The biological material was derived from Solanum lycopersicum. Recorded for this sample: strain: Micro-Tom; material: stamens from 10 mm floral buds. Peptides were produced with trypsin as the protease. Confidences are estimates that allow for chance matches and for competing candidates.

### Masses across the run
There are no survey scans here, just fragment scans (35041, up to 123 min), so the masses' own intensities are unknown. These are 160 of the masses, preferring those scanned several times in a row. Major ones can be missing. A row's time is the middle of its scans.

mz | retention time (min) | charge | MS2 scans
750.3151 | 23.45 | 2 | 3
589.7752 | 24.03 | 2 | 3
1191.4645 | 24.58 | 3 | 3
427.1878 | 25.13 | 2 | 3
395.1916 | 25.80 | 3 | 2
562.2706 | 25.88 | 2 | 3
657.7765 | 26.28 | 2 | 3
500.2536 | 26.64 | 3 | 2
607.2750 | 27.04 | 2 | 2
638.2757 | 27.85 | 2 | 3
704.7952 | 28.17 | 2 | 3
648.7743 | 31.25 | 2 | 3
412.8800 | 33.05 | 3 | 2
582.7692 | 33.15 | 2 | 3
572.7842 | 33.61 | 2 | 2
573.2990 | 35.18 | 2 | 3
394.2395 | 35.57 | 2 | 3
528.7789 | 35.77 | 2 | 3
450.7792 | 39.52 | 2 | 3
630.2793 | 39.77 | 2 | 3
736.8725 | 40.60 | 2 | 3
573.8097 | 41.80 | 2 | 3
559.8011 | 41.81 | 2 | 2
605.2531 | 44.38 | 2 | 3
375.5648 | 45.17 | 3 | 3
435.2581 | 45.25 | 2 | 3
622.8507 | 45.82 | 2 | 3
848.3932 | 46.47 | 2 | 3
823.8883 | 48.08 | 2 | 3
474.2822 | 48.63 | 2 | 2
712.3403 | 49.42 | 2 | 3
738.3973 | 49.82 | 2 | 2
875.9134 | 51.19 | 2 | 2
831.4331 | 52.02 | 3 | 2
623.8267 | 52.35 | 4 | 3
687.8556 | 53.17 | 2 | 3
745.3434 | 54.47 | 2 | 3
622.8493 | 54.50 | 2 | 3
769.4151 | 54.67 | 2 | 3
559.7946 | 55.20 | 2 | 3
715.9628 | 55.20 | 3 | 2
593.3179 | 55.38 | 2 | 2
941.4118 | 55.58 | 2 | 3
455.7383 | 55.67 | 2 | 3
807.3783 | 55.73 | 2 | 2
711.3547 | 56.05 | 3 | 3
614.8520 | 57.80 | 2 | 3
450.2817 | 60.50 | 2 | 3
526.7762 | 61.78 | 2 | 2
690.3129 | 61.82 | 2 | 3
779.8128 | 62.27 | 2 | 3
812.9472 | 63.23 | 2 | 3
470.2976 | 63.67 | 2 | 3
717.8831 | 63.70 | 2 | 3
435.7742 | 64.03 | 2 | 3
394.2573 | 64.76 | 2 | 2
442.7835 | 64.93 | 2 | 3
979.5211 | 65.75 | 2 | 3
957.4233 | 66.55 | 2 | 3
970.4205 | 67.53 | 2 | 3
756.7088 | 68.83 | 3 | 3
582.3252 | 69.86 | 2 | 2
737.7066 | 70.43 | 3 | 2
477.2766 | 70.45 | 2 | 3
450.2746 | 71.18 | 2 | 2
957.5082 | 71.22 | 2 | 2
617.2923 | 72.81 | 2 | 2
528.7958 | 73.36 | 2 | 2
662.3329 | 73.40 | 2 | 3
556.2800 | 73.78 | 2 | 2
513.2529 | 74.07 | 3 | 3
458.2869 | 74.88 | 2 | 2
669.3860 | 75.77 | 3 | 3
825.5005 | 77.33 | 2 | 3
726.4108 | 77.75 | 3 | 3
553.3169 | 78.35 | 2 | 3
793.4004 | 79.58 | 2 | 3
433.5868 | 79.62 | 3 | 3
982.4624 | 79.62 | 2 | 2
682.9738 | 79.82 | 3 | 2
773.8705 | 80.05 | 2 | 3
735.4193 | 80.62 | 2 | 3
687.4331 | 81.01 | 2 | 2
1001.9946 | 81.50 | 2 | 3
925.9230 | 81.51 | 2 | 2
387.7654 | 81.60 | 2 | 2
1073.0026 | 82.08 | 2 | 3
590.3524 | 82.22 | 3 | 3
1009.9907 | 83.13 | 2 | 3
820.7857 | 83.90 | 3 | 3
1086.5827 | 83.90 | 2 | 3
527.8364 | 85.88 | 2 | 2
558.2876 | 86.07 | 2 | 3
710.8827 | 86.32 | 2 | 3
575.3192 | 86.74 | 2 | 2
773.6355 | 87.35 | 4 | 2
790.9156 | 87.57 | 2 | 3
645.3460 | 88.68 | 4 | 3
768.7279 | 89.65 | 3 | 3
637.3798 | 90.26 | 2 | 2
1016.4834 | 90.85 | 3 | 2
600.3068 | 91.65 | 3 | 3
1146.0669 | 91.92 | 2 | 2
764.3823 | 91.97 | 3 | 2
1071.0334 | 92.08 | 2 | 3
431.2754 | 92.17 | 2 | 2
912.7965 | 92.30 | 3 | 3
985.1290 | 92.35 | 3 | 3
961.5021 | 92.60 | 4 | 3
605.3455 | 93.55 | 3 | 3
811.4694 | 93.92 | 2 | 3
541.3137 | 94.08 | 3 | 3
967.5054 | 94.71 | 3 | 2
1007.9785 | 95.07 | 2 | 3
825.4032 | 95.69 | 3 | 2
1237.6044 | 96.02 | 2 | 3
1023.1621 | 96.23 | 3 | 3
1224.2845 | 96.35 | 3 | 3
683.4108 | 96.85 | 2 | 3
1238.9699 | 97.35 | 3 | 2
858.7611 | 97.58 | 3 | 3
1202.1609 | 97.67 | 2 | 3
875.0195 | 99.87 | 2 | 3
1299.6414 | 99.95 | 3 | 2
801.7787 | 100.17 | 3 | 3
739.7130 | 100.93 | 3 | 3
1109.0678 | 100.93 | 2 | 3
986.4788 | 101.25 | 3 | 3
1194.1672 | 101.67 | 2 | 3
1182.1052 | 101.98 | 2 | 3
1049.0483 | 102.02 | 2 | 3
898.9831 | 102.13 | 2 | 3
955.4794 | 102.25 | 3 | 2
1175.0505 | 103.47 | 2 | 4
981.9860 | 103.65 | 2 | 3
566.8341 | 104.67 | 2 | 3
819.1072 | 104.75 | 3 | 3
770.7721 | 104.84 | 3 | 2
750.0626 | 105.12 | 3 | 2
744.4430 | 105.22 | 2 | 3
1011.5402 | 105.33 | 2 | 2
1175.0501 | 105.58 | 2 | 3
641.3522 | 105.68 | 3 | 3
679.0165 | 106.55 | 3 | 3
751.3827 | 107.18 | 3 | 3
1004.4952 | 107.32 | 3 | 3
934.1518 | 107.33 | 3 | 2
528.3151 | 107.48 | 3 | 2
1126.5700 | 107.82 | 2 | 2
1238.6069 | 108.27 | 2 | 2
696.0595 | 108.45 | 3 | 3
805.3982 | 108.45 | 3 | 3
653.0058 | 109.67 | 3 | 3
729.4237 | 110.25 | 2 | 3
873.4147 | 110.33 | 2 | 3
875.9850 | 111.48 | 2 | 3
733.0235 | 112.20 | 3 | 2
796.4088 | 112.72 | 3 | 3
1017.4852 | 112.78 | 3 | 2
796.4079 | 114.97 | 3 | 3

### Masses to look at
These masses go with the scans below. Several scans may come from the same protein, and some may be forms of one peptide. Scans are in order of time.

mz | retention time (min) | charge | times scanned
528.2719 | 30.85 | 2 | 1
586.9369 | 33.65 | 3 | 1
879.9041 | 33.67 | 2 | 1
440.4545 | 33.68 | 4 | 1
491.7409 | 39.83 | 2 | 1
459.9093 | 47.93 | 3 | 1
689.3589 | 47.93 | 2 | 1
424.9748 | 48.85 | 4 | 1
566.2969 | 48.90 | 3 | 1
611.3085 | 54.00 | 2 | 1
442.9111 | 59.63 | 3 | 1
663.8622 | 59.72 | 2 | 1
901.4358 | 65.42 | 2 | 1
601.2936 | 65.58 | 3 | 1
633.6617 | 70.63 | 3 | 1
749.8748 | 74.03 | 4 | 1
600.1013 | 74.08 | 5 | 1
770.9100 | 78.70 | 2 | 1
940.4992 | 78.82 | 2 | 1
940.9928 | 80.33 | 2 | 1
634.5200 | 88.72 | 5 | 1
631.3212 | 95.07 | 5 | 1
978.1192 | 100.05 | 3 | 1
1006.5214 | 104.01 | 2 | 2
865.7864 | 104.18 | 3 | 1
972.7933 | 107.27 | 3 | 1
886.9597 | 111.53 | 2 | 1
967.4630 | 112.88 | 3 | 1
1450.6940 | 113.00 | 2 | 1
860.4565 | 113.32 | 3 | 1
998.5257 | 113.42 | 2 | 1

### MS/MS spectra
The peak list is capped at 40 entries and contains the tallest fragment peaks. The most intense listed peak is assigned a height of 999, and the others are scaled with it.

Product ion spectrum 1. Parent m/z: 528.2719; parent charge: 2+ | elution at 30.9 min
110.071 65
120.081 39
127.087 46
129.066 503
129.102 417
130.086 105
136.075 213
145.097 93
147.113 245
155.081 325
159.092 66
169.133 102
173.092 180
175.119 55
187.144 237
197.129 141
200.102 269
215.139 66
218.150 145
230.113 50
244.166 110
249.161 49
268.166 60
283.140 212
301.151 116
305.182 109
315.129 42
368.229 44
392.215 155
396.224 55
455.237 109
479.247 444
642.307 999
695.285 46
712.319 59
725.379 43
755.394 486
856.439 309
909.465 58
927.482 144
Hits:
1. GAATLYSSSAK (99%)
Interpreted peaks:
110.071 65 ?
120.081 39 ?
127.087 46 ?
129.066 503 b2
129.102 417 y1-H2O
130.086 105 y1-NH3
136.075 213 imm(Y)
145.097 93 internal-AT-CO
147.113 245 y1
155.081 325 internal-AT-H2O
159.092 66 ?
169.133 102 ?
173.092 180 internal-AT
175.119 55 ?
187.144 237 internal-TL-CO
197.129 141 internal-TL-H2O
200.102 269 b3
215.139 66 internal-TL
218.150 145 y2
230.113 50 ?
244.166 110 ?
249.161 49 ?
268.166 60 ?
283.140 212 b4-H2O
301.151 116 b4
305.182 109 y3
315.129 42 ?
368.229 44 ?
392.215 155 y4
396.224 55 b5-H2O
455.237 109 y9-H2O²⁺
479.247 444 y5
642.307 999 y6
695.285 46 ?
712.319 59 ?
725.379 43 ?
755.394 486 y7
856.439 309 y8
909.465 58 y9-H2O
927.482 144 y9

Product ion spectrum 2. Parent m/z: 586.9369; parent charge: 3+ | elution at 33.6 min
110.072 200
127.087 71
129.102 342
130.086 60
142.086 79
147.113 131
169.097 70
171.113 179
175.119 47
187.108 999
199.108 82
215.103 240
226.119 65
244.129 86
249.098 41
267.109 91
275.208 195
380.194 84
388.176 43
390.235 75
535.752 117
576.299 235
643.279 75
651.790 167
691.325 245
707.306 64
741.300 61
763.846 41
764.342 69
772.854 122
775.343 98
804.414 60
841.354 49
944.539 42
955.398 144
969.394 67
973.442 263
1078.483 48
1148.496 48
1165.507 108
Hits:
1. DVLEHSC[Carbamidomethyl]NLDGEDKK (99%)
Interpreted peaks:
110.072 200 imm(H)
127.087 71 ?
129.102 342 y1-H2O
130.086 60 y1-NH3
142.086 79 ?
147.113 131 y1
169.097 70 ?
171.113 179 ?
175.119 47 ?
187.108 999 a2
199.108 82 ?
215.103 240 b2
226.119 65 ?
244.129 86 internal-DK
249.098 41 internal-EH-H2O
267.109 91 internal-EH
275.208 195 y2
380.194 84 internal-LEH
388.176 43 ?
390.235 75 y3
535.752 117 ?
576.299 235 y5
643.279 75 y11-NH3²⁺
651.790 167 y11²⁺
691.325 245 y6
707.306 64 y12-H2O²⁺
741.300 61 ?
763.846 41 y13-H2O²⁺
764.342 69 y13-NH3²⁺
772.854 122 y13²⁺
775.343 98 ?
804.414 60 y7
841.354 49 b7
944.539 42 ?
955.398 144 b8
969.394 67 ?
973.442 263 ?
1078.483 48 y9
1148.496 48 y10-NH3
1165.507 108 y10

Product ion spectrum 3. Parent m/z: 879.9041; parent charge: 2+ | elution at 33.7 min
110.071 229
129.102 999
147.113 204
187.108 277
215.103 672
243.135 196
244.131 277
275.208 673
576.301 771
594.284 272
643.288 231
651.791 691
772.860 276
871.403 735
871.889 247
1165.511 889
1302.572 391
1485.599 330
The same neutral mass as scan 2, at another charge and at about the same time. The peaks in common include scan 2's b2, y1, y2, y5, y10, y11²⁺ and y13²⁺.
Hits:
1. DVLEHSC[Carbamidomethyl]NLDGEDKK (90%)
Interpreted peaks:
110.071 229 imm(H)
129.102 999 y1-H2O
147.113 204 y1
187.108 277 a2
215.103 672 b2
243.135 196 internal-LE
244.131 277 internal-DK
275.208 673 y2
576.301 771 y5
594.284 272 b5
643.288 231 y11-NH3²⁺
651.791 691 y11²⁺
772.860 276 y13²⁺
871.403 735 ?
871.889 247 ?
1165.511 889 y10
1302.572 391 y11
1485.599 330 ?

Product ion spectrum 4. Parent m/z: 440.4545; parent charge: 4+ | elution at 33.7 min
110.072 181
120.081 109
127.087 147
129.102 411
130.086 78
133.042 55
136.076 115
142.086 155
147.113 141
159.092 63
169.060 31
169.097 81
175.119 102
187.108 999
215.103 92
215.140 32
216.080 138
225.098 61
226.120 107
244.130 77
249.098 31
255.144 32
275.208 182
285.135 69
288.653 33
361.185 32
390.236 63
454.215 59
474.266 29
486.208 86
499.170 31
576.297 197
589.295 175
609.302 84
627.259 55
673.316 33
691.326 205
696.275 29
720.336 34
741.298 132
Same neutral mass as scan 2, in a different charge state and at about the same time. Shared peaks include that scan's b2, y1, y2, y3, y5 and y6.
Hits:
1. DVLEHSC[Carbamidomethyl]NLDGEDKK (90%)
Interpreted peaks:
110.072 181 imm(H)
120.081 109 ?
127.087 147 ?
129.102 411 y1-H2O
130.086 78 y1-NH3
133.042 55 imm(C(cam))
136.076 115 ?
142.086 155 ?
147.113 141 y1
159.092 63 ?
169.060 31 ?
169.097 81 ?
175.119 102 ?
187.108 999 a2
215.103 92 b2
215.140 32 ?
216.080 138 ?
225.098 61 internal-HS
226.120 107 ?
244.130 77 internal-DK
249.098 31 ?
255.144 32 ?
275.208 182 y2
285.135 69 ?
288.653 33 y5²⁺
361.185 32 ?
390.236 63 y3
454.215 59 ?
474.266 29 ?
486.208 86 ?
499.170 31 internal-HSC[Carbamidomethyl]N
576.297 197 y5
589.295 175 ?
609.302 84 ?
627.259 55 ?
673.316 33 y6-H2O
691.326 205 y6
696.275 29 ?
720.336 34 ?
741.298 132 ?

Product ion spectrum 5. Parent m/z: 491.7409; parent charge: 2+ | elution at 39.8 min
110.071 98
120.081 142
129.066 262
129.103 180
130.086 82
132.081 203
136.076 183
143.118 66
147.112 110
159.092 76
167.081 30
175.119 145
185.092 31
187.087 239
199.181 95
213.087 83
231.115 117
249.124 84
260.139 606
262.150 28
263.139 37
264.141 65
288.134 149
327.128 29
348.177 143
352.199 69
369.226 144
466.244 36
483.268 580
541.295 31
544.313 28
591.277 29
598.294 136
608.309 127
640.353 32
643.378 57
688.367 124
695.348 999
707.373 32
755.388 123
Hits:
1. TWPDNPPR (99%)
Interpreted peaks:
110.071 98 ?
120.081 142 ?
129.066 262 ?
129.103 180 ?
130.086 82 ?
132.081 203 ?
136.076 183 ?
143.118 66 ?
147.112 110 ?
159.092 76 imm(W)
167.081 30 ?
175.119 145 y1
185.092 31 internal-PD-CO
187.087 239 ?
199.181 95 ?
213.087 83 internal-PD
231.115 117 ?
249.124 84 ?
260.139 606 a2
262.150 28 ?
263.139 37 ?
264.141 65 ?
288.134 149 b2
327.128 29 internal-PDN
348.177 143 y6²⁺
352.199 69 y3-NH3
369.226 144 y3
466.244 36 y4-NH3
483.268 580 y4
541.295 31 ?
544.313 28 ?
591.277 29 ?
598.294 136 y5
608.309 127 ?
640.353 32 ?
643.378 57 ?
688.367 124 ?
695.348 999 y6
707.373 32 ?
755.388 123 ?

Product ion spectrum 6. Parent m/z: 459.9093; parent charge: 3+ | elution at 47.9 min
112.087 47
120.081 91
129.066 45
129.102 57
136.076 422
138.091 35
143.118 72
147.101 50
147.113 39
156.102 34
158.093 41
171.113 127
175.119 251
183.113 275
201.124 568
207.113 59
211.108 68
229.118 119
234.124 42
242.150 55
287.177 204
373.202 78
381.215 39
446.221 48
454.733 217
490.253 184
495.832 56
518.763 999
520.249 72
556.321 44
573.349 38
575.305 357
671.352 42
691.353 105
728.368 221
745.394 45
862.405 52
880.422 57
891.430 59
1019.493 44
Hits:
1. EVIGAYGDELRR (99%)
Interpreted peaks:
112.087 47 imm(R-NH3)
120.081 91 ?
129.066 45 internal-GA
129.102 57 ?
136.076 422 imm(Y)
138.091 35 ?
143.118 72 internal-IG-CO
147.101 50 ?
147.113 39 ?
156.102 34 ?
158.093 41 y1-NH3
171.113 127 internal-IG
175.119 251 y1
183.113 275 ?
201.124 568 a2
207.113 59 ?
211.108 68 b2-H2O
229.118 119 b2
234.124 42 ?
242.150 55 internal-IGA
287.177 204 y4²⁺
373.202 78 y6²⁺
381.215 39 b4-H2O
446.221 48 y7-NH3²⁺
454.733 217 y7²⁺
490.253 184 y8²⁺
495.832 56 ?
518.763 999 y9²⁺
520.249 72 ?
556.321 44 y4-NH3
573.349 38 y4
575.305 357 y10²⁺
671.352 42 y5-NH3
691.353 105 ?
728.368 221 y6-NH3
745.394 45 y6
862.405 52 ?
880.422 57 ?
891.430 59 y7-NH3
1019.493 44 y9-NH3

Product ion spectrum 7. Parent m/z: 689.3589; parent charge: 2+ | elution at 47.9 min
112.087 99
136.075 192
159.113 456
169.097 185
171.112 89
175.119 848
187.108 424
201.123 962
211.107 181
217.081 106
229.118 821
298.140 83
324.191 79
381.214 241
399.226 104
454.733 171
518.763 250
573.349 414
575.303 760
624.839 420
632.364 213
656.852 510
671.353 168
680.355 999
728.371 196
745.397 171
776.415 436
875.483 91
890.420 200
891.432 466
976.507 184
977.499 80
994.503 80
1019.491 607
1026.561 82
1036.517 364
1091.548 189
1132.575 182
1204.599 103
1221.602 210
The same neutral mass as scan 6, at another charge and at about the same time. The peaks in common include scan 6's b2, y1, y4, y6, y7²⁺, y9²⁺ and y10²⁺.
Hits:
1. EVIGAYGDELRR (99%)
Interpreted peaks:
112.087 99 imm(R-NH3)
136.075 192 imm(Y)
159.113 456 ?
169.097 185 ?
171.112 89 internal-IG
175.119 848 y1
187.108 424 ?
201.123 962 a2
211.107 181 b2-H2O
217.081 106 ?
229.118 821 b2
298.140 83 ?
324.191 79 b3-H2O
381.214 241 b4-H2O
399.226 104 b4
454.733 171 y7²⁺
518.763 250 y9²⁺
573.349 414 y4
575.303 760 y10²⁺
624.839 420 y11²⁺
632.364 213 ?
656.852 510 ?
671.353 168 y5-NH3
680.355 999 prec-H2O²⁺
728.371 196 y6-NH3
745.397 171 y6
776.415 436 ?
875.483 91 ?
890.420 200 ?
891.432 466 y7-NH3
976.507 184 ?
977.499 80 ?
994.503 80 ?
1019.491 607 y9-NH3
1026.561 82 ?
1036.517 364 y9
1091.548 189 ?
1132.575 182 y10-NH3
1204.599 103 ?
1221.602 210 ?

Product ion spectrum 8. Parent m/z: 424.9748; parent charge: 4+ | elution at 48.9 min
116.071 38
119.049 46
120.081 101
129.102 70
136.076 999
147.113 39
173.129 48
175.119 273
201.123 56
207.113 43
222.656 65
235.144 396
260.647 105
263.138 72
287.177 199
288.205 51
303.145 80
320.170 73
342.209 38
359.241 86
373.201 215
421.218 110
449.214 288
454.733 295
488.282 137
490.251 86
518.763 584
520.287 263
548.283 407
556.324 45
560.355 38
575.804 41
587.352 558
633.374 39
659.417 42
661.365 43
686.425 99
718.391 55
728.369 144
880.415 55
Compared with scan 6, the neutral mass is about 319.16 Da heavier. Shared peaks include that scan's y1, y4²⁺, y6²⁺, y7²⁺, y8²⁺ and y9²⁺. Shifted by that mass: scan 6's b2 to 548.283 (b4 here).
Hits:
1. YREVIGAYGDELRR (99%)
Interpreted peaks:
116.071 38 ?
119.049 46 ?
120.081 101 ?
129.102 70 ?
136.076 999 imm(Y)
147.113 39 ?
173.129 48 ?
175.119 273 y1
201.123 56 ?
207.113 43 ?
222.656 65 y3²⁺
235.144 396 ?
260.647 105 ?
263.138 72 ?
287.177 199 y4²⁺
288.205 51 ?
303.145 80 b2-NH3
320.170 73 b2
342.209 38 ?
359.241 86 ?
373.201 215 y6²⁺
421.218 110 a3
449.214 288 b3
454.733 295 y7²⁺
488.282 137 ?
490.251 86 y8²⁺
518.763 584 y9²⁺
520.287 263 a4
548.283 407 b4
556.324 45 y4-NH3
560.355 38 ?
575.804 41 ?
587.352 558 ?
633.374 39 a5
659.417 42 ?
661.365 43 b5
686.425 99 ?
718.391 55 b6
728.369 144 y6-NH3
880.415 55 ?

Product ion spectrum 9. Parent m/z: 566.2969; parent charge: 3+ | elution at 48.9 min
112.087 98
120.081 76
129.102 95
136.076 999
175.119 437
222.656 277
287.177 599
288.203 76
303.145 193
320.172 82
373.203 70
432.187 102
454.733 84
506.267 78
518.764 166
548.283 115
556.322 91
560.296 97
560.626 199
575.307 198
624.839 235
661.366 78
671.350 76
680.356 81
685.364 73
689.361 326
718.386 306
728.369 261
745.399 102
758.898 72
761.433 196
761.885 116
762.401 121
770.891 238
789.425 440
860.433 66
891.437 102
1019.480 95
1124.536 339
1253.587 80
The same neutral mass as scan 8, at another charge and at about the same time. The peaks in common include that scan's b5, b6, y1, y3²⁺, y4²⁺, y6²⁺, y7²⁺ and y9²⁺.
Hits:
1. YREVIGAYGDELRR (99%)
Interpreted peaks:
112.087 98 imm(R-NH3)
120.081 76 ?
129.102 95 ?
136.076 999 imm(Y)
175.119 437 y1
222.656 277 y3²⁺
287.177 599 y4²⁺
288.203 76 ?
303.145 193 b2-NH3
320.172 82 b2
373.203 70 y6²⁺
432.187 102 b3-NH3
454.733 84 y7²⁺
506.267 78 ?
518.764 166 y9²⁺
548.283 115 b4
556.322 91 y4-NH3
560.296 97 prec-H2O³⁺
560.626 199 prec-NH3³⁺
575.307 198 y10²⁺
624.839 235 y11²⁺
661.366 78 b5
671.350 76 y5-NH3
680.356 81 y12-H2O²⁺
685.364 73 ?
689.361 326 y12²⁺
718.386 306 b6
728.369 261 y6-NH3
745.399 102 y6
758.898 72 y13-NH3²⁺
761.433 196 a7
761.885 116 b13²⁺
762.401 121 ?
770.891 238 ?
789.425 440 b7
860.433 66 ?
891.437 102 y7-NH3
1019.480 95 ?
1124.536 339 b10
1253.587 80 b11

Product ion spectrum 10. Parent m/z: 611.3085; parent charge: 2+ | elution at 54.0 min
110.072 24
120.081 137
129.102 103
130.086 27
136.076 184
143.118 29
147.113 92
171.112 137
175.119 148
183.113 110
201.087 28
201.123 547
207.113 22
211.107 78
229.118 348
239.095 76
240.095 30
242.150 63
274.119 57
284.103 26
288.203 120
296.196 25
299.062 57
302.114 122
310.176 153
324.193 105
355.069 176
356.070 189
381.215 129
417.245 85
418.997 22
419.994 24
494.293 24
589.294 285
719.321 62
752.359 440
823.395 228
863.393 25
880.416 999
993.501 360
Relative to scan 7, the neutral mass is about 156.10 Da lighter. Shared peaks include that scan's b2 and y1. Moved by the same mass: scan 7's y4 to 417.245 (y3 here), y6 to 589.294 (y5 here), y9 to 880.416 (y8 here).
Hits:
1. EVIGAYGDELR (99%)
Interpreted peaks:
110.072 24 ?
120.081 137 ?
129.102 103 ?
130.086 27 ?
136.076 184 imm(Y)
143.118 29 internal-IG-CO
147.113 92 ?
171.112 137 internal-IG
175.119 148 y1
183.113 110 ?
201.087 28 ?
201.123 547 a2
207.113 22 ?
211.107 78 b2-H2O
229.118 348 b2
239.095 76 ?
240.095 30 ?
242.150 63 internal-IGA
274.119 57 ?
284.103 26 ?
288.203 120 y2
296.196 25 ?
299.062 57 ?
302.114 122 ?
310.176 153 ?
324.193 105 b3-H2O
355.069 176 ?
356.070 189 ?
381.215 129 b4-H2O
417.245 85 y3
418.997 22 ?
419.994 24 ?
494.293 24 ?
589.294 285 y5
719.321 62 ?
752.359 440 y6
823.395 228 y7
863.393 25 y8-NH3
880.416 999 y8
993.501 360 y9

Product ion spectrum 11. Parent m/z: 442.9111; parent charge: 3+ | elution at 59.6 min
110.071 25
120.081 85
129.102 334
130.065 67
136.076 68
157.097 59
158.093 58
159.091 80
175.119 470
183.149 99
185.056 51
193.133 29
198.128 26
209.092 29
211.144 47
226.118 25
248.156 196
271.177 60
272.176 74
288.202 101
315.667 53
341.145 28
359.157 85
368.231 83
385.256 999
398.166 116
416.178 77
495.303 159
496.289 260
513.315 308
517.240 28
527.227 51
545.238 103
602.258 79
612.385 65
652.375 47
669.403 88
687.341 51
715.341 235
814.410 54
Hits:
1. DDKWIGVQPIR (99%)
Interpreted peaks:
110.071 25 ?
120.081 85 ?
129.102 334 internal-GV-CO
130.065 67 ?
136.076 68 ?
157.097 59 internal-GV
158.093 58 y1-NH3
159.091 80 imm(W)
175.119 470 y1
183.149 99 internal-PI-CO
185.056 51 ?
193.133 29 y3²⁺
198.128 26 ?
209.092 29 ?
211.144 47 internal-PI
226.118 25 internal-QP
248.156 196 ?
271.177 60 y2-NH3
272.176 74 ?
288.202 101 y2
315.667 53 ?
341.145 28 b3-H2O
359.157 85 b3
368.231 83 y3-NH3
385.256 999 y3
398.166 116 ?
416.178 77 ?
495.303 159 y4-H2O
496.289 260 y4-NH3
513.315 308 y4
517.240 28 a4
527.227 51 b4-H2O
545.238 103 b4
602.258 79 ?
612.385 65 y5
652.375 47 y6-NH3
669.403 88 y6
687.341 51 ?
715.341 235 b6
814.410 54 b7

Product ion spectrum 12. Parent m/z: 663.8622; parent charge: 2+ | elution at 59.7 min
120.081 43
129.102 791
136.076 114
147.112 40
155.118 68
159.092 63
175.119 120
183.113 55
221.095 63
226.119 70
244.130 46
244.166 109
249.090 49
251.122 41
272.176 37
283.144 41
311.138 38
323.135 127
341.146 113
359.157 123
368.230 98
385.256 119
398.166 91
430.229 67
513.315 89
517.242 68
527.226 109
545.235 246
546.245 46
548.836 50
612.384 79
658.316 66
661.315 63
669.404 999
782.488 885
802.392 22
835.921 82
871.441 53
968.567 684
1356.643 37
Same neutral mass as scan 11, at another charge and at about the same time. The peaks in common include that scan's b3, b4, y1, y3, y4, y5 and y6.
Hits:
1. DDKWIGVQPIR (99%)
Interpreted peaks:
120.081 43 ?
129.102 791 ?
136.076 114 ?
147.112 40 ?
155.118 68 ?
159.092 63 imm(W)
175.119 120 y1
183.113 55 ?
221.095 63 ?
226.119 70 internal-QP
244.130 46 internal-DK
244.166 109 ?
249.090 49 ?
251.122 41 ?
272.176 37 ?
283.144 41 ?
311.138 38 ?
323.135 127 ?
341.146 113 b3-H2O
359.157 123 b3
368.230 98 y3-NH3
385.256 119 y3
398.166 91 ?
430.229 67 ?
513.315 89 y4
517.242 68 a4
527.226 109 b4-H2O
545.235 246 b4
546.245 46 ?
548.836 50 y9²⁺
612.384 79 y5
658.316 66 b5
661.315 63 ?
669.404 999 y6
782.488 885 y7
802.392 22 ?
835.921 82 ?
871.441 53 ?
968.567 684 y8
1356.643 37 ?

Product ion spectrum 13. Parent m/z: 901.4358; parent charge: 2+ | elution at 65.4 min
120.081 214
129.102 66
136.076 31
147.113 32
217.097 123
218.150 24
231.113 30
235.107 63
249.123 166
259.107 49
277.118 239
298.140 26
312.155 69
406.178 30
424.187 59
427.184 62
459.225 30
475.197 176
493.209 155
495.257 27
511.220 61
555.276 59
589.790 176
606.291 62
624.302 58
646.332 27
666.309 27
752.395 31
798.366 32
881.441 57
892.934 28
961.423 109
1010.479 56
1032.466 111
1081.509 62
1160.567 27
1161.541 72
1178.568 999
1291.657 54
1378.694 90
Hits:
1. EFFSLPAEEKENYAK (99%)
Interpreted peaks:
120.081 214 imm(F)
129.102 66 y1-H2O
136.076 31 imm(Y)
147.113 32 y1
217.097 123 internal-FS-H2O
218.150 24 y2
231.113 30 ?
235.107 63 internal-FS
249.123 166 a2
259.107 49 b2-H2O
277.118 239 b2
298.140 26 internal-PAE
312.155 69 ?
406.178 30 b3-H2O
424.187 59 b3
427.184 62 internal-PAEE
459.225 30 ?
475.197 176 ?
493.209 155 b4-H2O
495.257 27 y4
511.220 61 b4
555.276 59 internal-PAEEK
589.790 176 b10²⁺
606.291 62 b5-H2O
624.302 58 b5
646.332 27 y11²⁺
666.309 27 ?
752.395 31 y6
798.366 32 ?
881.441 57 y7
892.934 28 prec-NH3²⁺
961.423 109 ?
1010.479 56 y8
1032.466 111 b9-H2O
1081.509 62 y9
1160.567 27 b10-H2O
1161.541 72 b10-NH3
1178.568 999 b10
1291.657 54 y11
1378.694 90 y12

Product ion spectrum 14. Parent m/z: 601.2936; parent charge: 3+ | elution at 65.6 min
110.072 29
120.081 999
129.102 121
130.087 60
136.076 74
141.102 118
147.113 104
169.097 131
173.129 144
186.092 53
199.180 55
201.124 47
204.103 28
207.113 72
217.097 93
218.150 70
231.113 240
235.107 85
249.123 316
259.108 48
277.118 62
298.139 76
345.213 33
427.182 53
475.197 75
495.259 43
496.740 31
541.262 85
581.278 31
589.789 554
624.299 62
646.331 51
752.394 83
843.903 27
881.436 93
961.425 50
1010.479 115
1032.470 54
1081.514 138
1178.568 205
The same neutral mass as scan 13, in a different charge state and at about the same time. Shared peaks include scan 13's y1, y2, y4, y6, y7, y8, y9 and y11²⁺.
Hits:
1. EFFSLPAEEKENYAK (99%)
Interpreted peaks:
110.072 29 ?
120.081 999 imm(F)
129.102 121 y1-H2O
130.087 60 y1-NH3
136.076 74 imm(Y)
141.102 118 internal-PA-CO
147.113 104 y1
169.097 131 internal-PA
173.129 144 ?
186.092 53 ?
199.180 55 ?
201.124 47 y2-NH3
204.103 28 ?
207.113 72 internal-FS-CO
217.097 93 internal-FS-H2O
218.150 70 y2
231.113 240 ?
235.107 85 internal-FS
249.123 316 a2
259.108 48 b2-H2O
277.118 62 b2
298.139 76 internal-PAE
345.213 33 ?
427.182 53 internal-PAEE
475.197 75 ?
495.259 43 y4
496.740 31 y8-H2O²⁺
541.262 85 y9²⁺
581.278 31 b10-NH3²⁺
589.789 554 b10²⁺
624.299 62 b5
646.331 51 y11²⁺
752.394 83 y6
843.903 27 ?
881.436 93 y7
961.425 50 ?
1010.479 115 y8
1032.470 54 b9-H2O
1081.514 138 y9
1178.568 205 b10

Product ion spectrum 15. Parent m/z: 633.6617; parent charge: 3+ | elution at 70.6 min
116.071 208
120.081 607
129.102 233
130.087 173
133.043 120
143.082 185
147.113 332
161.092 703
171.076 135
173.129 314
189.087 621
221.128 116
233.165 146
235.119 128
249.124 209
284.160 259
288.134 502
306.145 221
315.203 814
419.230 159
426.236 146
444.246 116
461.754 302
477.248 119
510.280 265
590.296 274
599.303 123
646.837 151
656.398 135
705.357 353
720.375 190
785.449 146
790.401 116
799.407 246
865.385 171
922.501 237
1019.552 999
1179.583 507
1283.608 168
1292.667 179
Hits:
1. TSIGTFIC[Carbamidomethyl]PHEIVEPAK (99%)
Interpreted peaks:
116.071 208 ?
120.081 607 imm(F)
129.102 233 y1-H2O
130.087 173 y1-NH3
133.043 120 imm(C(cam))
143.082 185 ?
147.113 332 y1
161.092 703 a2
171.076 135 b2-H2O
173.129 314 ?
189.087 621 b2
221.128 116 internal-TF-CO
233.165 146 ?
235.119 128 internal-PH
249.124 209 internal-TF
284.160 259 b3-H2O
288.134 502 internal-GTF-H2O
306.145 221 internal-GTF
315.203 814 y3
419.230 159 internal-IGTF
426.236 146 y4-H2O
444.246 116 y4
461.754 302 y8²⁺
477.248 119 internal-PHEI
510.280 265 y9²⁺
590.296 274 y10²⁺
599.303 123 ?
646.837 151 y11²⁺
656.398 135 y6
705.357 353 internal-PHEIVE
720.375 190 y12²⁺
785.449 146 ?
790.401 116 y14-H2O²⁺
799.407 246 y14²⁺
865.385 171 ?
922.501 237 y8
1019.552 999 y9
1179.583 507 y10
1283.608 168 ?
1292.667 179 y11

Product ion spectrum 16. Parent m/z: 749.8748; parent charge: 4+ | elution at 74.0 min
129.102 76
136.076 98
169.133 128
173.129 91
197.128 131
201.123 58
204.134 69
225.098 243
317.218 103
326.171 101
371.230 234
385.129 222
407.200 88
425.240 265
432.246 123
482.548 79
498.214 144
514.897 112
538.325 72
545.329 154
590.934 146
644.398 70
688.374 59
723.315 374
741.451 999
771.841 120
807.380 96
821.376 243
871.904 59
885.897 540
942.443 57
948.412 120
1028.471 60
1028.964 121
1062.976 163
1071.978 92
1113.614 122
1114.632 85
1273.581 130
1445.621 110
Hits:
1. SHC[Carbamidomethyl]IPEHERPSDPVEIGDSIPVIDLGK (99%)
Interpreted peaks:
129.102 76 y1-H2O
136.076 98 ?
169.133 128 internal-PV-CO
173.129 91 internal-SI-CO
197.128 131 internal-PV
201.123 58 internal-SI
204.134 69 y2
225.098 243 b2
317.218 103 y3
326.171 101 internal-PVE
371.230 234 y7²⁺
385.129 222 b3
407.200 88 ?
425.240 265 internal-PVID
432.246 123 y4
482.548 79 b12³⁺
498.214 144 b4
514.897 112 b13³⁺
538.325 72 internal-PVIDL
545.329 154 y5
590.934 146 b15³⁺
644.398 70 y6
688.374 59 ?
723.315 374 b12²⁺
741.451 999 y7
771.841 120 b13²⁺
807.380 96 ?
821.376 243 b14²⁺
871.904 59 ?
885.897 540 b15²⁺
942.443 57 b16²⁺
948.412 120 ?
1028.471 60 b18²⁺
1028.964 121 ?
1062.976 163 b19-H2O²⁺
1071.978 92 b19²⁺
1113.614 122 y11
1114.632 85 ?
1273.581 130 ?
1445.621 110 b12

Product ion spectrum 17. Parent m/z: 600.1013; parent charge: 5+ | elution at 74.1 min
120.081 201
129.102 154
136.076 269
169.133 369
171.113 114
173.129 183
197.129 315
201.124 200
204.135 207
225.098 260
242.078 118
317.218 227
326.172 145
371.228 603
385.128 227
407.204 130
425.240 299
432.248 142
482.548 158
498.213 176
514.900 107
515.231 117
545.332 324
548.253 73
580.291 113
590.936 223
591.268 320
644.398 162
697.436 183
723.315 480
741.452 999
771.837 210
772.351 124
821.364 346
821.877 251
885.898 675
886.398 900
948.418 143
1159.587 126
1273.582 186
The same neutral mass as scan 16, at another charge and at about the same time. Shared peaks include scan 16's b15³⁺, y2, y3, y4, y5, y6, y7 and y7²⁺.
Hits:
1. SHC[Carbamidomethyl]IPEHERPSDPVEIGDSIPVIDLGK (99%)
Interpreted peaks:
120.081 201 ?
129.102 154 y1-H2O
136.076 269 ?
169.133 369 internal-PV-CO
171.113 114 internal-IG
173.129 183 internal-SI-CO
197.129 315 internal-PV
201.124 200 internal-SI
204.135 207 y2
225.098 260 b2
242.078 118 ?
317.218 227 y3
326.172 145 internal-PVE
371.228 603 y7²⁺
385.128 227 b3
407.204 130 ?
425.240 299 internal-PVID
432.248 142 y4
482.548 158 b12³⁺
498.213 176 b4
514.900 107 b13³⁺
515.231 117 b13³⁺ iso1
545.332 324 y5
548.253 73 ?
580.291 113 ?
590.936 223 b15³⁺
591.268 320 b15³⁺ iso1
644.398 162 y6
697.436 183 ?
723.315 480 b12²⁺
741.452 999 y7
771.837 210 b13²⁺
772.351 124 ?
821.364 346 b14²⁺
821.877 251 ?
885.898 675 b15²⁺
886.398 900 b15²⁺ iso1
948.418 143 ?
1159.587 126 ?
1273.582 186 ?

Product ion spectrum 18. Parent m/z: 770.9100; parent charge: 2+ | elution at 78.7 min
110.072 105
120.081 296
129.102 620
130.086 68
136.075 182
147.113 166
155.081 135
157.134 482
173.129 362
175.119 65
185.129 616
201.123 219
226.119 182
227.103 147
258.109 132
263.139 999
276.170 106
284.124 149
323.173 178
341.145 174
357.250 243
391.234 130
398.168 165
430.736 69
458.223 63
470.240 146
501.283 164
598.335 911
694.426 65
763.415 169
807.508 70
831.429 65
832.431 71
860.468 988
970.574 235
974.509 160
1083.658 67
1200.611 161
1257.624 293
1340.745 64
Hits:
1. ALVGPENPPQFKPF (99%)
Interpreted peaks:
110.072 105 ?
120.081 296 imm(F)
129.102 620 ?
130.086 68 ?
136.075 182 ?
147.113 166 ?
155.081 135 internal-GP
157.134 482 a2
173.129 362 ?
175.119 65 ?
185.129 616 b2
201.123 219 ?
226.119 182 internal-PQ
227.103 147 internal-PE
258.109 132 ?
263.139 999 y2
276.170 106 internal-FK
284.124 149 internal-GPE
323.173 178 internal-PPQ
341.145 174 internal-PEN
357.250 243 ?
391.234 130 y3
398.168 165 internal-GPEN
430.736 69 y7²⁺
458.223 63 ?
470.240 146 internal-PPQF
501.283 164 internal-PQFK
598.335 911 internal-PPQFK
694.426 65 ?
763.415 169 y6
807.508 70 ?
831.429 65 ?
832.431 71 ?
860.468 988 y7
970.574 235 ?
974.509 160 y8
1083.658 67 ?
1200.611 161 y10
1257.624 293 y11
1340.745 64 ?

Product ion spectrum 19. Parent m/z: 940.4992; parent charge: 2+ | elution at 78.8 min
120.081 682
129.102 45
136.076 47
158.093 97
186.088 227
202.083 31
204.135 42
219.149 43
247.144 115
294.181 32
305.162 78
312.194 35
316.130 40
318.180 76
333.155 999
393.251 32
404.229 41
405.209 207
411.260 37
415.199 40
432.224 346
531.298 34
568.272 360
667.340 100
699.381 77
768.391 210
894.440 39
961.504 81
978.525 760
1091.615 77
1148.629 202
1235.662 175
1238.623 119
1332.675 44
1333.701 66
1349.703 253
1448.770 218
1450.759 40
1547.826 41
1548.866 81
Hits:
1. NAFVVNSGLPITVYSNGK (99%)
Interpreted peaks:
120.081 682 imm(F)
129.102 45 y1-H2O
136.076 47 imm(Y)
158.093 97 a2
186.088 227 b2
202.083 31 internal-NS
204.135 42 y2
219.149 43 internal-FV-CO
247.144 115 internal-FV
294.181 32 internal-PIT-H2O
305.162 78 a3
312.194 35 internal-PIT
316.130 40 b3-NH3
318.180 76 y3
333.155 999 b3
393.251 32 ?
404.229 41 a4
405.209 207 y4
411.260 37 internal-PITV
415.199 40 b4-NH3
432.224 346 b4
531.298 34 b5
568.272 360 y5
667.340 100 y6
699.381 77 ?
768.391 210 y7
894.440 39 ?
961.504 81 y9-NH3
978.525 760 y9
1091.615 77 y10
1148.629 202 y11
1235.662 175 y12
1238.623 119 ?
1332.675 44 y13-NH3
1333.701 66 ?
1349.703 253 y13
1448.770 218 y14
1450.759 40 ?
1547.826 41 ?
1548.866 81 ?

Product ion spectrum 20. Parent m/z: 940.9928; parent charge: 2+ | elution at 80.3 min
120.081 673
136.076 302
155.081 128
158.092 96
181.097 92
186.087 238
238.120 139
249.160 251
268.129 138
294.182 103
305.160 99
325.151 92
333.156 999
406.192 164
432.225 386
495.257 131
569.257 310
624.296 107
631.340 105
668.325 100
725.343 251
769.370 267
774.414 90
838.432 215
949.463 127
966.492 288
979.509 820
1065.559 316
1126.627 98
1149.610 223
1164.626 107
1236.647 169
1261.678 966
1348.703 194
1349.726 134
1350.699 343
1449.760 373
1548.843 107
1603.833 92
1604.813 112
Relative to scan 19, the neutral mass is about 0.99 Da heavier. Shared peaks include scan 19's b2, b3 and b4. Shifted by that mass: scan 19's y4 to 406.192, y5 to 569.257, y6 to 668.325, y7 to 769.370, y9 to 979.509.
Hits:
1. NAFVVNSGLPITVYSN[Deamidated]GK (85%)
Interpreted peaks:
120.081 673 imm(F)
136.076 302 imm(Y)
155.081 128 ?
158.092 96 a2
181.097 92 ?
186.087 238 b2
238.120 139 ?
249.160 251 ?
268.129 138 ?
294.182 103 ?
305.160 99 a3
325.151 92 ?
333.156 999 b3
406.192 164 y4
432.225 386 b4
495.257 131 ?
569.257 310 y5
624.296 107 ?
631.340 105 ?
668.325 100 y6
725.343 251 ?
769.370 267 y7
774.414 90 ?
838.432 215 ?
949.463 127 ?
966.492 288 ?
979.509 820 y9
1065.559 316 ?
1126.627 98 ?
1149.610 223 y11
1164.626 107 ?
1236.647 169 y12
1261.678 966 ?
1348.703 194 ?
1349.726 134 ?
1350.699 343 y13
1449.760 373 y14
1548.843 107 ?
1603.833 92 ?
1604.813 112 ?

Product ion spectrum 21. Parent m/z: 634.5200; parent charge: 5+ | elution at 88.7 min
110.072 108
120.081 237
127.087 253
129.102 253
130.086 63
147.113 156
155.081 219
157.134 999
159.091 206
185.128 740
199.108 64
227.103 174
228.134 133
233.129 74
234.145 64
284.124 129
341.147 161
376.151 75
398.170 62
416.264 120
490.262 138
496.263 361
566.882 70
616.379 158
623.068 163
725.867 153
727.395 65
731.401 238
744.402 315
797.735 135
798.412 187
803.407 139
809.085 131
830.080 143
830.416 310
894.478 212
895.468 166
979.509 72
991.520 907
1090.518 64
Hits:
1. ALVGPENPPQFKPFHWGIDFM[Oxidation]PHYLSK (60%)
Interpreted peaks:
110.072 108 imm(H)
120.081 237 imm(F)
127.087 253 ?
129.102 253 y1-H2O
130.086 63 y1-NH3
147.113 156 y1
155.081 219 ?
157.134 999 a2
159.091 206 imm(W)
185.128 740 b2
199.108 64 ?
227.103 174 ?
228.134 133 ?
233.129 74 ?
234.145 64 y2
284.124 129 internal-GPE
341.147 161 internal-PEN
376.151 75 ?
398.170 62 internal-GPEN
416.264 120 ?
490.262 138 ?
496.263 361 ?
566.882 70 ?
616.379 158 ?
623.068 163 ?
725.867 153 ?
727.395 65 ?
731.401 238 ?
744.402 315 y6
797.735 135 y19³⁺
798.412 187 ?
803.407 139 ?
809.085 131 ?
830.080 143 y20³⁺
830.416 310 y20³⁺ iso1
894.478 212 ?
895.468 166 ?
979.509 72 ?
991.520 907 ?
1090.518 64 ?
Probably co-isolated: ALSEVAGVALPYDSLGAIR [z=3] - y4 (416.264), y6 (616.379), b8 (727.395), y7 (731.401), y9 (991.520)

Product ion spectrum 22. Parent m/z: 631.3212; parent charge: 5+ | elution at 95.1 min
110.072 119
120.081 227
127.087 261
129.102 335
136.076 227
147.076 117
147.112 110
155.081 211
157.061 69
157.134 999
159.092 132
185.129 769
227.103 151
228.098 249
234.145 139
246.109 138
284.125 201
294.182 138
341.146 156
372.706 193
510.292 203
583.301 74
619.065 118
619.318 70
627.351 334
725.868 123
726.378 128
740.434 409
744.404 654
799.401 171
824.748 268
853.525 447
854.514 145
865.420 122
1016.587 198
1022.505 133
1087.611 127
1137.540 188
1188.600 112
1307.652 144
Hits:
1. ALVGPENPPQFKPFHWGIDFMPHYLSK (90%)
Interpreted peaks:
110.072 119 imm(H)
120.081 227 imm(F)
127.087 261 internal-GP-CO
129.102 335 y1-H2O
136.076 227 imm(Y)
147.076 117 ?
147.112 110 y1
155.081 211 internal-GP
157.061 69 ?
157.134 999 a2
159.092 132 imm(W)
185.129 769 b2
227.103 151 internal-PE
228.098 249 ?
234.145 139 y2
246.109 138 ?
284.125 201 internal-GPE
294.182 138 ?
341.146 156 internal-PEN
372.706 193 y6²⁺
510.292 203 y4
583.301 74 ?
619.065 118 ?
619.318 70 ?
627.351 334 ?
725.868 123 ?
726.378 128 ?
740.434 409 ?
744.404 654 y6
799.401 171 ?
824.748 268 y20³⁺
853.525 447 ?
854.514 145 ?
865.420 122 ?
1016.587 198 ?
1022.505 133 y8
1087.611 127 ?
1137.540 188 y9
1188.600 112 ?
1307.652 144 y11

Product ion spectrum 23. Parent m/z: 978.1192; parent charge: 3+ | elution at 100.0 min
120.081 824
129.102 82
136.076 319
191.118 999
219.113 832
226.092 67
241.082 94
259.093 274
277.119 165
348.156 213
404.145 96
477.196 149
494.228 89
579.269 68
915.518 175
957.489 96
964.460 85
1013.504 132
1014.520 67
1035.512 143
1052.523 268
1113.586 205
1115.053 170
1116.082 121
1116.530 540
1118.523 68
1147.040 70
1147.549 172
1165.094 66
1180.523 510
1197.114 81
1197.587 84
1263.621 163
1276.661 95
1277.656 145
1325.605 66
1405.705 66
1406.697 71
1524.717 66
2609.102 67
Hits:
1. AFEEYGFFQIINHGVPVDLM[Oxidation]DEAM[Oxidation]K (90%)
Interpreted peaks:
120.081 824 imm(F)
129.102 82 y1-H2O
136.076 319 imm(Y)
191.118 999 a2
219.113 832 b2
226.092 67 ?
241.082 94 internal-EE-H2O
259.093 274 internal-EE
277.119 165 y2-NH3
348.156 213 b3
404.145 96 ?
477.196 149 b4
494.228 89 y4
579.269 68 ?
915.518 175 ?
957.489 96 ?
964.460 85 ?
1013.504 132 ?
1014.520 67 ?
1035.512 143 ?
1052.523 268 ?
1113.586 205 ?
1115.053 170 y20-CH4SO²⁺
1116.082 121 ?
1116.530 540 y10-CH4SO
1118.523 68 y19²⁺
1147.040 70 y20²⁺
1147.549 172 y20²⁺ iso1
1165.094 66 ?
1180.523 510 y10
1197.114 81 ?
1197.587 84 ?
1263.621 163 ?
1276.661 95 ?
1277.656 145 ?
1325.605 66 ?
1405.705 66 ?
1406.697 71 ?
1524.717 66 ?
2609.102 67 ?

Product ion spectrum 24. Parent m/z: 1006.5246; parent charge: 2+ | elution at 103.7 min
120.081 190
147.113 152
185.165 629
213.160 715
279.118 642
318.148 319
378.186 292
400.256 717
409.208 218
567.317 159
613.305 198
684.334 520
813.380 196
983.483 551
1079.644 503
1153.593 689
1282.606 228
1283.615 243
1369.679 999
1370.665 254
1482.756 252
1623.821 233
Hits:
1. VILGM[Oxidation]LSEGLGLEAGFFDK (99%)
Interpreted peaks:
120.081 190 imm(F)
147.113 152 y1
185.165 629 a2
213.160 715 b2
279.118 642 ?
318.148 319 internal-LGM[Oxidation]
378.186 292 ?
400.256 717 ?
409.208 218 y3
567.317 159 ?
613.305 198 y5
684.334 520 y6
813.380 196 y7
983.483 551 y9
1079.644 503 ?
1153.593 689 y11
1282.606 228 ?
1283.615 243 ?
1369.679 999 y13
1370.665 254 ?
1482.756 252 y14
1623.821 233 ?

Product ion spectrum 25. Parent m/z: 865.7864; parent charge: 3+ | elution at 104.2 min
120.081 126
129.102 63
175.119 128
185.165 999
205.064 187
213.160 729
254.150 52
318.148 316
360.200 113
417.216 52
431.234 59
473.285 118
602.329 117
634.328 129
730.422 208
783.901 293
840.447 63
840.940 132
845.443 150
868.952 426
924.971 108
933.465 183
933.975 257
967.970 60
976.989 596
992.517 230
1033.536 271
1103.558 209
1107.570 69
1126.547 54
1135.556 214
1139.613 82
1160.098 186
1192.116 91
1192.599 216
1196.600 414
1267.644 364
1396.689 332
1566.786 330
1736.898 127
Relative to scan 24, the neutral mass is about 583.30 Da heavier. The peaks in common include that scan's b2. Moved by the same mass: scan 24's y3 to 992.517 (y8 here), y5 to 1196.600 (y10 here), y6 to 1267.644 (y11 here), y7 to 1396.689 (y12 here), y9 to 1566.786 (y14 here).
Hits:
1. VILGM[Oxidation]LSEGLGLEAGFFDKELGQR (99%)
Interpreted peaks:
120.081 126 imm(F)
129.102 63 ?
175.119 128 y1
185.165 999 a2
205.064 187 internal-GM[Oxidation]
213.160 729 b2
254.150 52 ?
318.148 316 internal-LGM[Oxidation]
360.200 113 y3
417.216 52 ?
431.234 59 internal-ILGM[Oxidation]
473.285 118 y4
602.329 117 y5
634.328 129 y11²⁺
730.422 208 b7
783.901 293 y14²⁺
840.447 63 y15²⁺
840.940 132 ?
845.443 150 y7
868.952 426 y16²⁺
924.971 108 y17-NH3²⁺
933.465 183 y17²⁺
933.975 257 y17²⁺ iso1
967.970 60 y18-H2O²⁺
976.989 596 y18²⁺
992.517 230 y8
1033.536 271 y19²⁺
1103.558 209 y21-CH4SO²⁺
1107.570 69 ?
1126.547 54 y21-H2O²⁺
1135.556 214 y21²⁺
1139.613 82 ?
1160.098 186 y22-CH4SO²⁺
1192.116 91 y22²⁺
1192.599 216 ?
1196.600 414 y10
1267.644 364 y11
1396.689 332 y12
1566.786 330 y14
1736.898 127 y16

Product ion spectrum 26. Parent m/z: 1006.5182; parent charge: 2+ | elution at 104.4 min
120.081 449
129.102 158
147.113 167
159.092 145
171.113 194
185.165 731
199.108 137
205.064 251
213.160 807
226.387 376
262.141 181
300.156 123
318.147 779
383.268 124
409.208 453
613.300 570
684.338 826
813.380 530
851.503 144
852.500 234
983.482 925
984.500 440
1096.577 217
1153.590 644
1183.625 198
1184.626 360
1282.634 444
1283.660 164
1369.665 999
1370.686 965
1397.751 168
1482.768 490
Same precursor as scan 24. The peaks in common include that scan's y1, y3, y5, y6, y7, y9, y11 and y13.
Hits:
1. VILGM[Oxidation]LSEGLGLEAGFFDK (90%)
Interpreted peaks:
120.081 449 imm(F)
129.102 158 y1-H2O
147.113 167 y1
159.092 145 ?
171.113 194 internal-LG
185.165 731 a2
199.108 137 ?
205.064 251 internal-GM[Oxidation]
213.160 807 b2
226.387 376 ?
262.141 181 y2
300.156 123 internal-EGL
318.147 779 internal-LGM[Oxidation]
383.268 124 b4
409.208 453 y3
613.300 570 y5
684.338 826 y6
813.380 530 y7
851.503 144 ?
852.500 234 ?
983.482 925 y9
984.500 440 ?
1096.577 217 y10
1153.590 644 y11
1183.625 198 ?
1184.626 360 ?
1282.634 444 y12
1283.660 164 ?
1369.665 999 y13
1370.686 965 ?
1397.751 168 ?
1482.768 490 ?

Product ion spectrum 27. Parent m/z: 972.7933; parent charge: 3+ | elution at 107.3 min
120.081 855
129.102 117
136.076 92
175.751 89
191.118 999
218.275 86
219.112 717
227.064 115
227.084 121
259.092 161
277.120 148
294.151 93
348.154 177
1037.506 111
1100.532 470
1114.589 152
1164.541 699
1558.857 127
Hits:
1. AFEEYGFFQIINHGVPVDLMDEAM[Oxidation]K (35%)
2. AFEEYGFFQIINHGVPVDLM[Oxidation]DEAMK (25%)
Same sequence; the site is what is uncertain.
Interpreted peaks (top candidate):
120.081 855 imm(F)
129.102 117 y1-H2O
136.076 92 imm(Y)
175.751 89 ?
191.118 999 a2
218.275 86 ?
219.112 717 b2
227.064 115 ?
227.084 121 ?
259.092 161 internal-EE
277.120 148 y2-NH3
294.151 93 y2
348.154 177 b3
1037.506 111 ?
1100.532 470 y10-CH4SO
1114.589 152 ?
1164.541 699 y10
1558.857 127 ?

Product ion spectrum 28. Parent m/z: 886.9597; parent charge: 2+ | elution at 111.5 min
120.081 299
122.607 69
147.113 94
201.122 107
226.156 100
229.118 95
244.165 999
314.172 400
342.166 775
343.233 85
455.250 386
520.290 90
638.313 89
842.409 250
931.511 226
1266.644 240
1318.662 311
Hits:
1. [Acetyl]-ADLLSNWSSTLEAVPK (90%)
Interpreted peaks:
120.081 299 ?
122.607 69 ?
147.113 94 y1
201.122 107 internal-LS
226.156 100 y2-H2O
229.118 95 internal-DL
244.165 999 y2
314.172 400 a3
342.166 775 b3
343.233 85 y3
455.250 386 b4
520.290 90 ?
638.313 89 b6-H2O
842.409 250 b7
931.511 226 y9
1266.644 240 ?
1318.662 311 y12

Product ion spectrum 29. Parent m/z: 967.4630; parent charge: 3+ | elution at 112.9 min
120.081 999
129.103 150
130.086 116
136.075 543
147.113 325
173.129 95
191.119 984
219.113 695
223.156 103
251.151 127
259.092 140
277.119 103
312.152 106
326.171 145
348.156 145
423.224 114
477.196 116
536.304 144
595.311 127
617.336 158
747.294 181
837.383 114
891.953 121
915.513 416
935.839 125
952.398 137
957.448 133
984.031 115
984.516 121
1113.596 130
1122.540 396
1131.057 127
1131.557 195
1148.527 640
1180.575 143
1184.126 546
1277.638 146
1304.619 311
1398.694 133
Relative to scan 23, the neutral mass is about 31.97 Da lighter. Recurring here: that scan's b2, b3 and b4. Moved by the same mass, divided by the ion's charge: scan 23's y20²⁺ to 1131.057.
Hits:
1. AFEEYGFFQIINHGVPVDLMDEAMK (90%)
Interpreted peaks:
120.081 999 imm(F)
129.103 150 y1-H2O
130.086 116 y1-NH3
136.075 543 imm(Y)
147.113 325 y1
173.129 95 ?
191.119 984 a2
219.113 695 b2
223.156 103 ?
251.151 127 ?
259.092 140 internal-EE
277.119 103 internal-FE
312.152 106 internal-PVD
326.171 145 ?
348.156 145 b3
423.224 114 ?
477.196 116 b4
536.304 144 ?
595.311 127 ?
617.336 158 ?
747.294 181 ?
837.383 114 y7
891.953 121 ?
915.513 416 ?
935.839 125 ?
952.398 137 y8
957.448 133 ?
984.031 115 ?
984.516 121 ?
1113.596 130 ?
1122.540 396 y20-NH3²⁺
1131.057 127 y20²⁺
1131.557 195 y20²⁺ iso1
1148.527 640 y10
1180.575 143 ?
1184.126 546 ?
1277.638 146 ?
1304.619 311 y12
1398.694 133 ?

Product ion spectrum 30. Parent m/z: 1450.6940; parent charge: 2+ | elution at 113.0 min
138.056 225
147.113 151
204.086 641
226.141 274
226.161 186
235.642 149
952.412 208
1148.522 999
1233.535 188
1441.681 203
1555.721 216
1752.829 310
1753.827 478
Same neutral mass as scan 29, at another charge and at about the same time. The peaks in common include that scan's y1, y8 and y10.
Hits:
1. AFEEYGFFQIINHGVPVDLMDEAMK (60%)
Interpreted peaks:
138.056 225 ?
147.113 151 y1
204.086 641 ?
226.141 274 ?
226.161 186 ?
235.642 149 ?
952.412 208 y8
1148.522 999 y10
1233.535 188 ?
1441.681 203 y13
1555.721 216 y14
1752.829 310 b15
1753.827 478 b15 iso1

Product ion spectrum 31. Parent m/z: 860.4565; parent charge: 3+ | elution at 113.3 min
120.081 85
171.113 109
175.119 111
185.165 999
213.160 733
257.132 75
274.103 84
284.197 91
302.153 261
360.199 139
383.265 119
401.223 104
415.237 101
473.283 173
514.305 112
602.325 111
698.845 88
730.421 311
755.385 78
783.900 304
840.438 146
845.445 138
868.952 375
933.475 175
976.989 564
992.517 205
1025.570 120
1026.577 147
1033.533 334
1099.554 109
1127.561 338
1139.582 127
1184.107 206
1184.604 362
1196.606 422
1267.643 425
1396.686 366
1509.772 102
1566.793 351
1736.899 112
Compared with scan 25, the neutral mass is about 15.99 Da lighter. The peaks in common include scan 25's y14, y14²⁺, y15²⁺, y16, y16²⁺, y17²⁺, y18²⁺ and y19²⁺. Shifted by that mass, divided by the ion's charge: that scan's y21²⁺ to 1127.561, y22²⁺ to 1184.107.
Hits:
1. VILGMLSEGLGLEAGFFDKELGQR (99%)
Interpreted peaks:
120.081 85 imm(F)
171.113 109 internal-LG
175.119 111 y1
185.165 999 a2
213.160 733 b2
257.132 75 ?
274.103 84 internal-SEG
284.197 91 internal-ILG
302.153 261 internal-LGM
360.199 139 y3
383.265 119 b4
401.223 104 ?
415.237 101 internal-ILGM
473.283 173 y4
514.305 112 b5
602.325 111 y5
698.845 88 y12²⁺
730.421 311 y6
755.385 78 y13²⁺
783.900 304 y14²⁺
840.438 146 y15²⁺
845.445 138 y7
868.952 375 y16²⁺
933.475 175 y17²⁺
976.989 564 y18²⁺
992.517 205 y8
1025.570 120 ?
1026.577 147 ?
1033.533 334 y19²⁺
1099.554 109 ?
1127.561 338 y21²⁺
1139.582 127 y9
1184.107 206 y22²⁺
1184.604 362 y22²⁺ iso1
1196.606 422 y10
1267.643 425 y11
1396.686 366 y12
1509.772 102 y13
1566.793 351 y14
1736.899 112 y16

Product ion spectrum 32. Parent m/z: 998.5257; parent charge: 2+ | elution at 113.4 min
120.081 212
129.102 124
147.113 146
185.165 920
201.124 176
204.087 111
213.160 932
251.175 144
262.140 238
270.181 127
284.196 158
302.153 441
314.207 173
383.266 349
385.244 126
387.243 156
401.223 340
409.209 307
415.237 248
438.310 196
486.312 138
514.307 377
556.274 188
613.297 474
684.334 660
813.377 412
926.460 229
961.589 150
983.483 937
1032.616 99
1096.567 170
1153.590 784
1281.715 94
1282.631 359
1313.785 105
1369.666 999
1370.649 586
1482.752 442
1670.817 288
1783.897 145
Against scan 26, this peptide measures about 15.98 Da lighter. The peaks in common include scan 26's y5, y6, y7, y9, y10, y11, y12 and y13.
Hits:
1. VILGMLSEGLGLEAGFFDK (99%)
Interpreted peaks:
120.081 212 imm(F)
129.102 124 y1-H2O
147.113 146 y1
185.165 920 a2
201.124 176 ?
204.087 111 ?
213.160 932 b2
251.175 144 ?
262.140 238 y2
270.181 127 ?
284.196 158 internal-ILG
302.153 441 internal-LGM
314.207 173 ?
383.266 349 b4
385.244 126 ?
387.243 156 ?
401.223 340 ?
409.209 307 y3
415.237 248 internal-ILGM
438.310 196 ?
486.312 138 a5
514.307 377 b5
556.274 188 y4
613.297 474 y5
684.334 660 y6
813.377 412 y7
926.460 229 y8
961.589 150 ?
983.483 937 y9
1032.616 99 ?
1096.567 170 y10
1153.590 784 y11
1281.715 94 ?
1282.631 359 y12
1313.785 105 ?
1369.666 999 y13
1370.649 586 ?
1482.752 442 y14
1670.817 288 y16
1783.897 145 y17
Probably co-isolated: SLLALQGPLAAPVLQYLTK [z=2] - b2 (201.124), b3 (314.207), b4 (385.244), y9 (1032.616), y12 (1313.785)

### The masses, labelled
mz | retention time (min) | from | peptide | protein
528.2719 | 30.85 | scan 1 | GAATLYSSSAK | 16DOX
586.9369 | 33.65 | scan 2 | DVLEHSC[Carbamidomethyl]NLDGEDKK | 16DOX
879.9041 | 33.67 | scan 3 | DVLEHSC[Carbamidomethyl]NLDGEDKK | 16DOX
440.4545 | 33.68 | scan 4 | DVLEHSC[Carbamidomethyl]NLDGEDKK | 16DOX
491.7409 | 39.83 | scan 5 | TWPDNPPR | 16DOX
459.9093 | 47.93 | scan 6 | EVIGAYGDELRR | 16DOX
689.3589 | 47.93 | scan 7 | EVIGAYGDELRR | 16DOX
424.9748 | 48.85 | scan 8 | YREVIGAYGDELRR | 16DOX
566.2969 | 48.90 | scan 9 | YREVIGAYGDELRR | 16DOX
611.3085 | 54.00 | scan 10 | EVIGAYGDELR | 16DOX
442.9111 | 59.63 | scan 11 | DDKWIGVQPIR | 16DOX
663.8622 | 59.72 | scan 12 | DDKWIGVQPIR | 16DOX
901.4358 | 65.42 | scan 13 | EFFSLPAEEKENYAK | 16DOX
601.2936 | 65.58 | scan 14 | EFFSLPAEEKENYAK | 16DOX
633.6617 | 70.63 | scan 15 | TSIGTFIC[Carbamidomethyl]PHEIVEPAK | 16DOX
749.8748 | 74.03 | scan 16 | SHC[Carbamidomethyl]IPEHERPSDPVEIGDSIPVIDLGK | 16DOX
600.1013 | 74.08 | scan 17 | SHC[Carbamidomethyl]IPEHERPSDPVEIGDSIPVIDLGK | 16DOX
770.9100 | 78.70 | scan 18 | ALVGPENPPQFKPF | 16DOX
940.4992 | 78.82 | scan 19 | NAFVVNSGLPITVYSNGK | 16DOX
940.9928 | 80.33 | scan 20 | NAFVVNSGLPITVYSN[Deamidated]GK | 16DOX
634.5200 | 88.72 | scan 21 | ALVGPENPPQFKPFHWGIDFM[Oxidation]PHYLSK (uncertain) | 16DOX, if the peptide is right
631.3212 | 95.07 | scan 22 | ALVGPENPPQFKPFHWGIDFMPHYLSK | 16DOX
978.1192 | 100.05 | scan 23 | AFEEYGFFQIINHGVPVDLM[Oxidation]DEAM[Oxidation]K | 16DOX
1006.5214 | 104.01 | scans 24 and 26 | VILGM[Oxidation]LSEGLGLEAGFFDK | 16DOX
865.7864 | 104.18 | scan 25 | VILGM[Oxidation]LSEGLGLEAGFFDKELGQR | 16DOX
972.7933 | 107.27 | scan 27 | AFEEYGFFQIINHGVPVDLMDEAM[Oxidation]K (only a guess) | 16DOX, if the peptide is right
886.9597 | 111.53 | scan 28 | [Acetyl]-ADLLSNWSSTLEAVPK | 16DOX
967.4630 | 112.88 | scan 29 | AFEEYGFFQIINHGVPVDLMDEAMK | 16DOX
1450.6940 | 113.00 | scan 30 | AFEEYGFFQIINHGVPVDLMDEAMK (uncertain) | 16DOX, if the peptide is right
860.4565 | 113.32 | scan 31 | VILGMLSEGLGLEAGFFDKELGQR | 16DOX
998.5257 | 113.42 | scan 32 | VILGMLSEGLGLEAGFFDK | 16DOX

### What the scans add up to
- Scans 1, 2, 3, 4, 5, 6, 7, 8, 9, 10, 11, 12, 13, 14, 15, 16, 17, 18, 19, 20, 22, 23, 24, 25, 26, 28, 29, 31 and 32: 17 peptides of 2-oxoglutarate-dependent dioxygenase 2 (16DOX, Q40131). These scans cover residues 2-44, 60-84, 88-102, 111-121, 133-169, 173-196, 238-266 and 283-326 of its 342 residues. Scans 21, 27 and 30 may belong here too.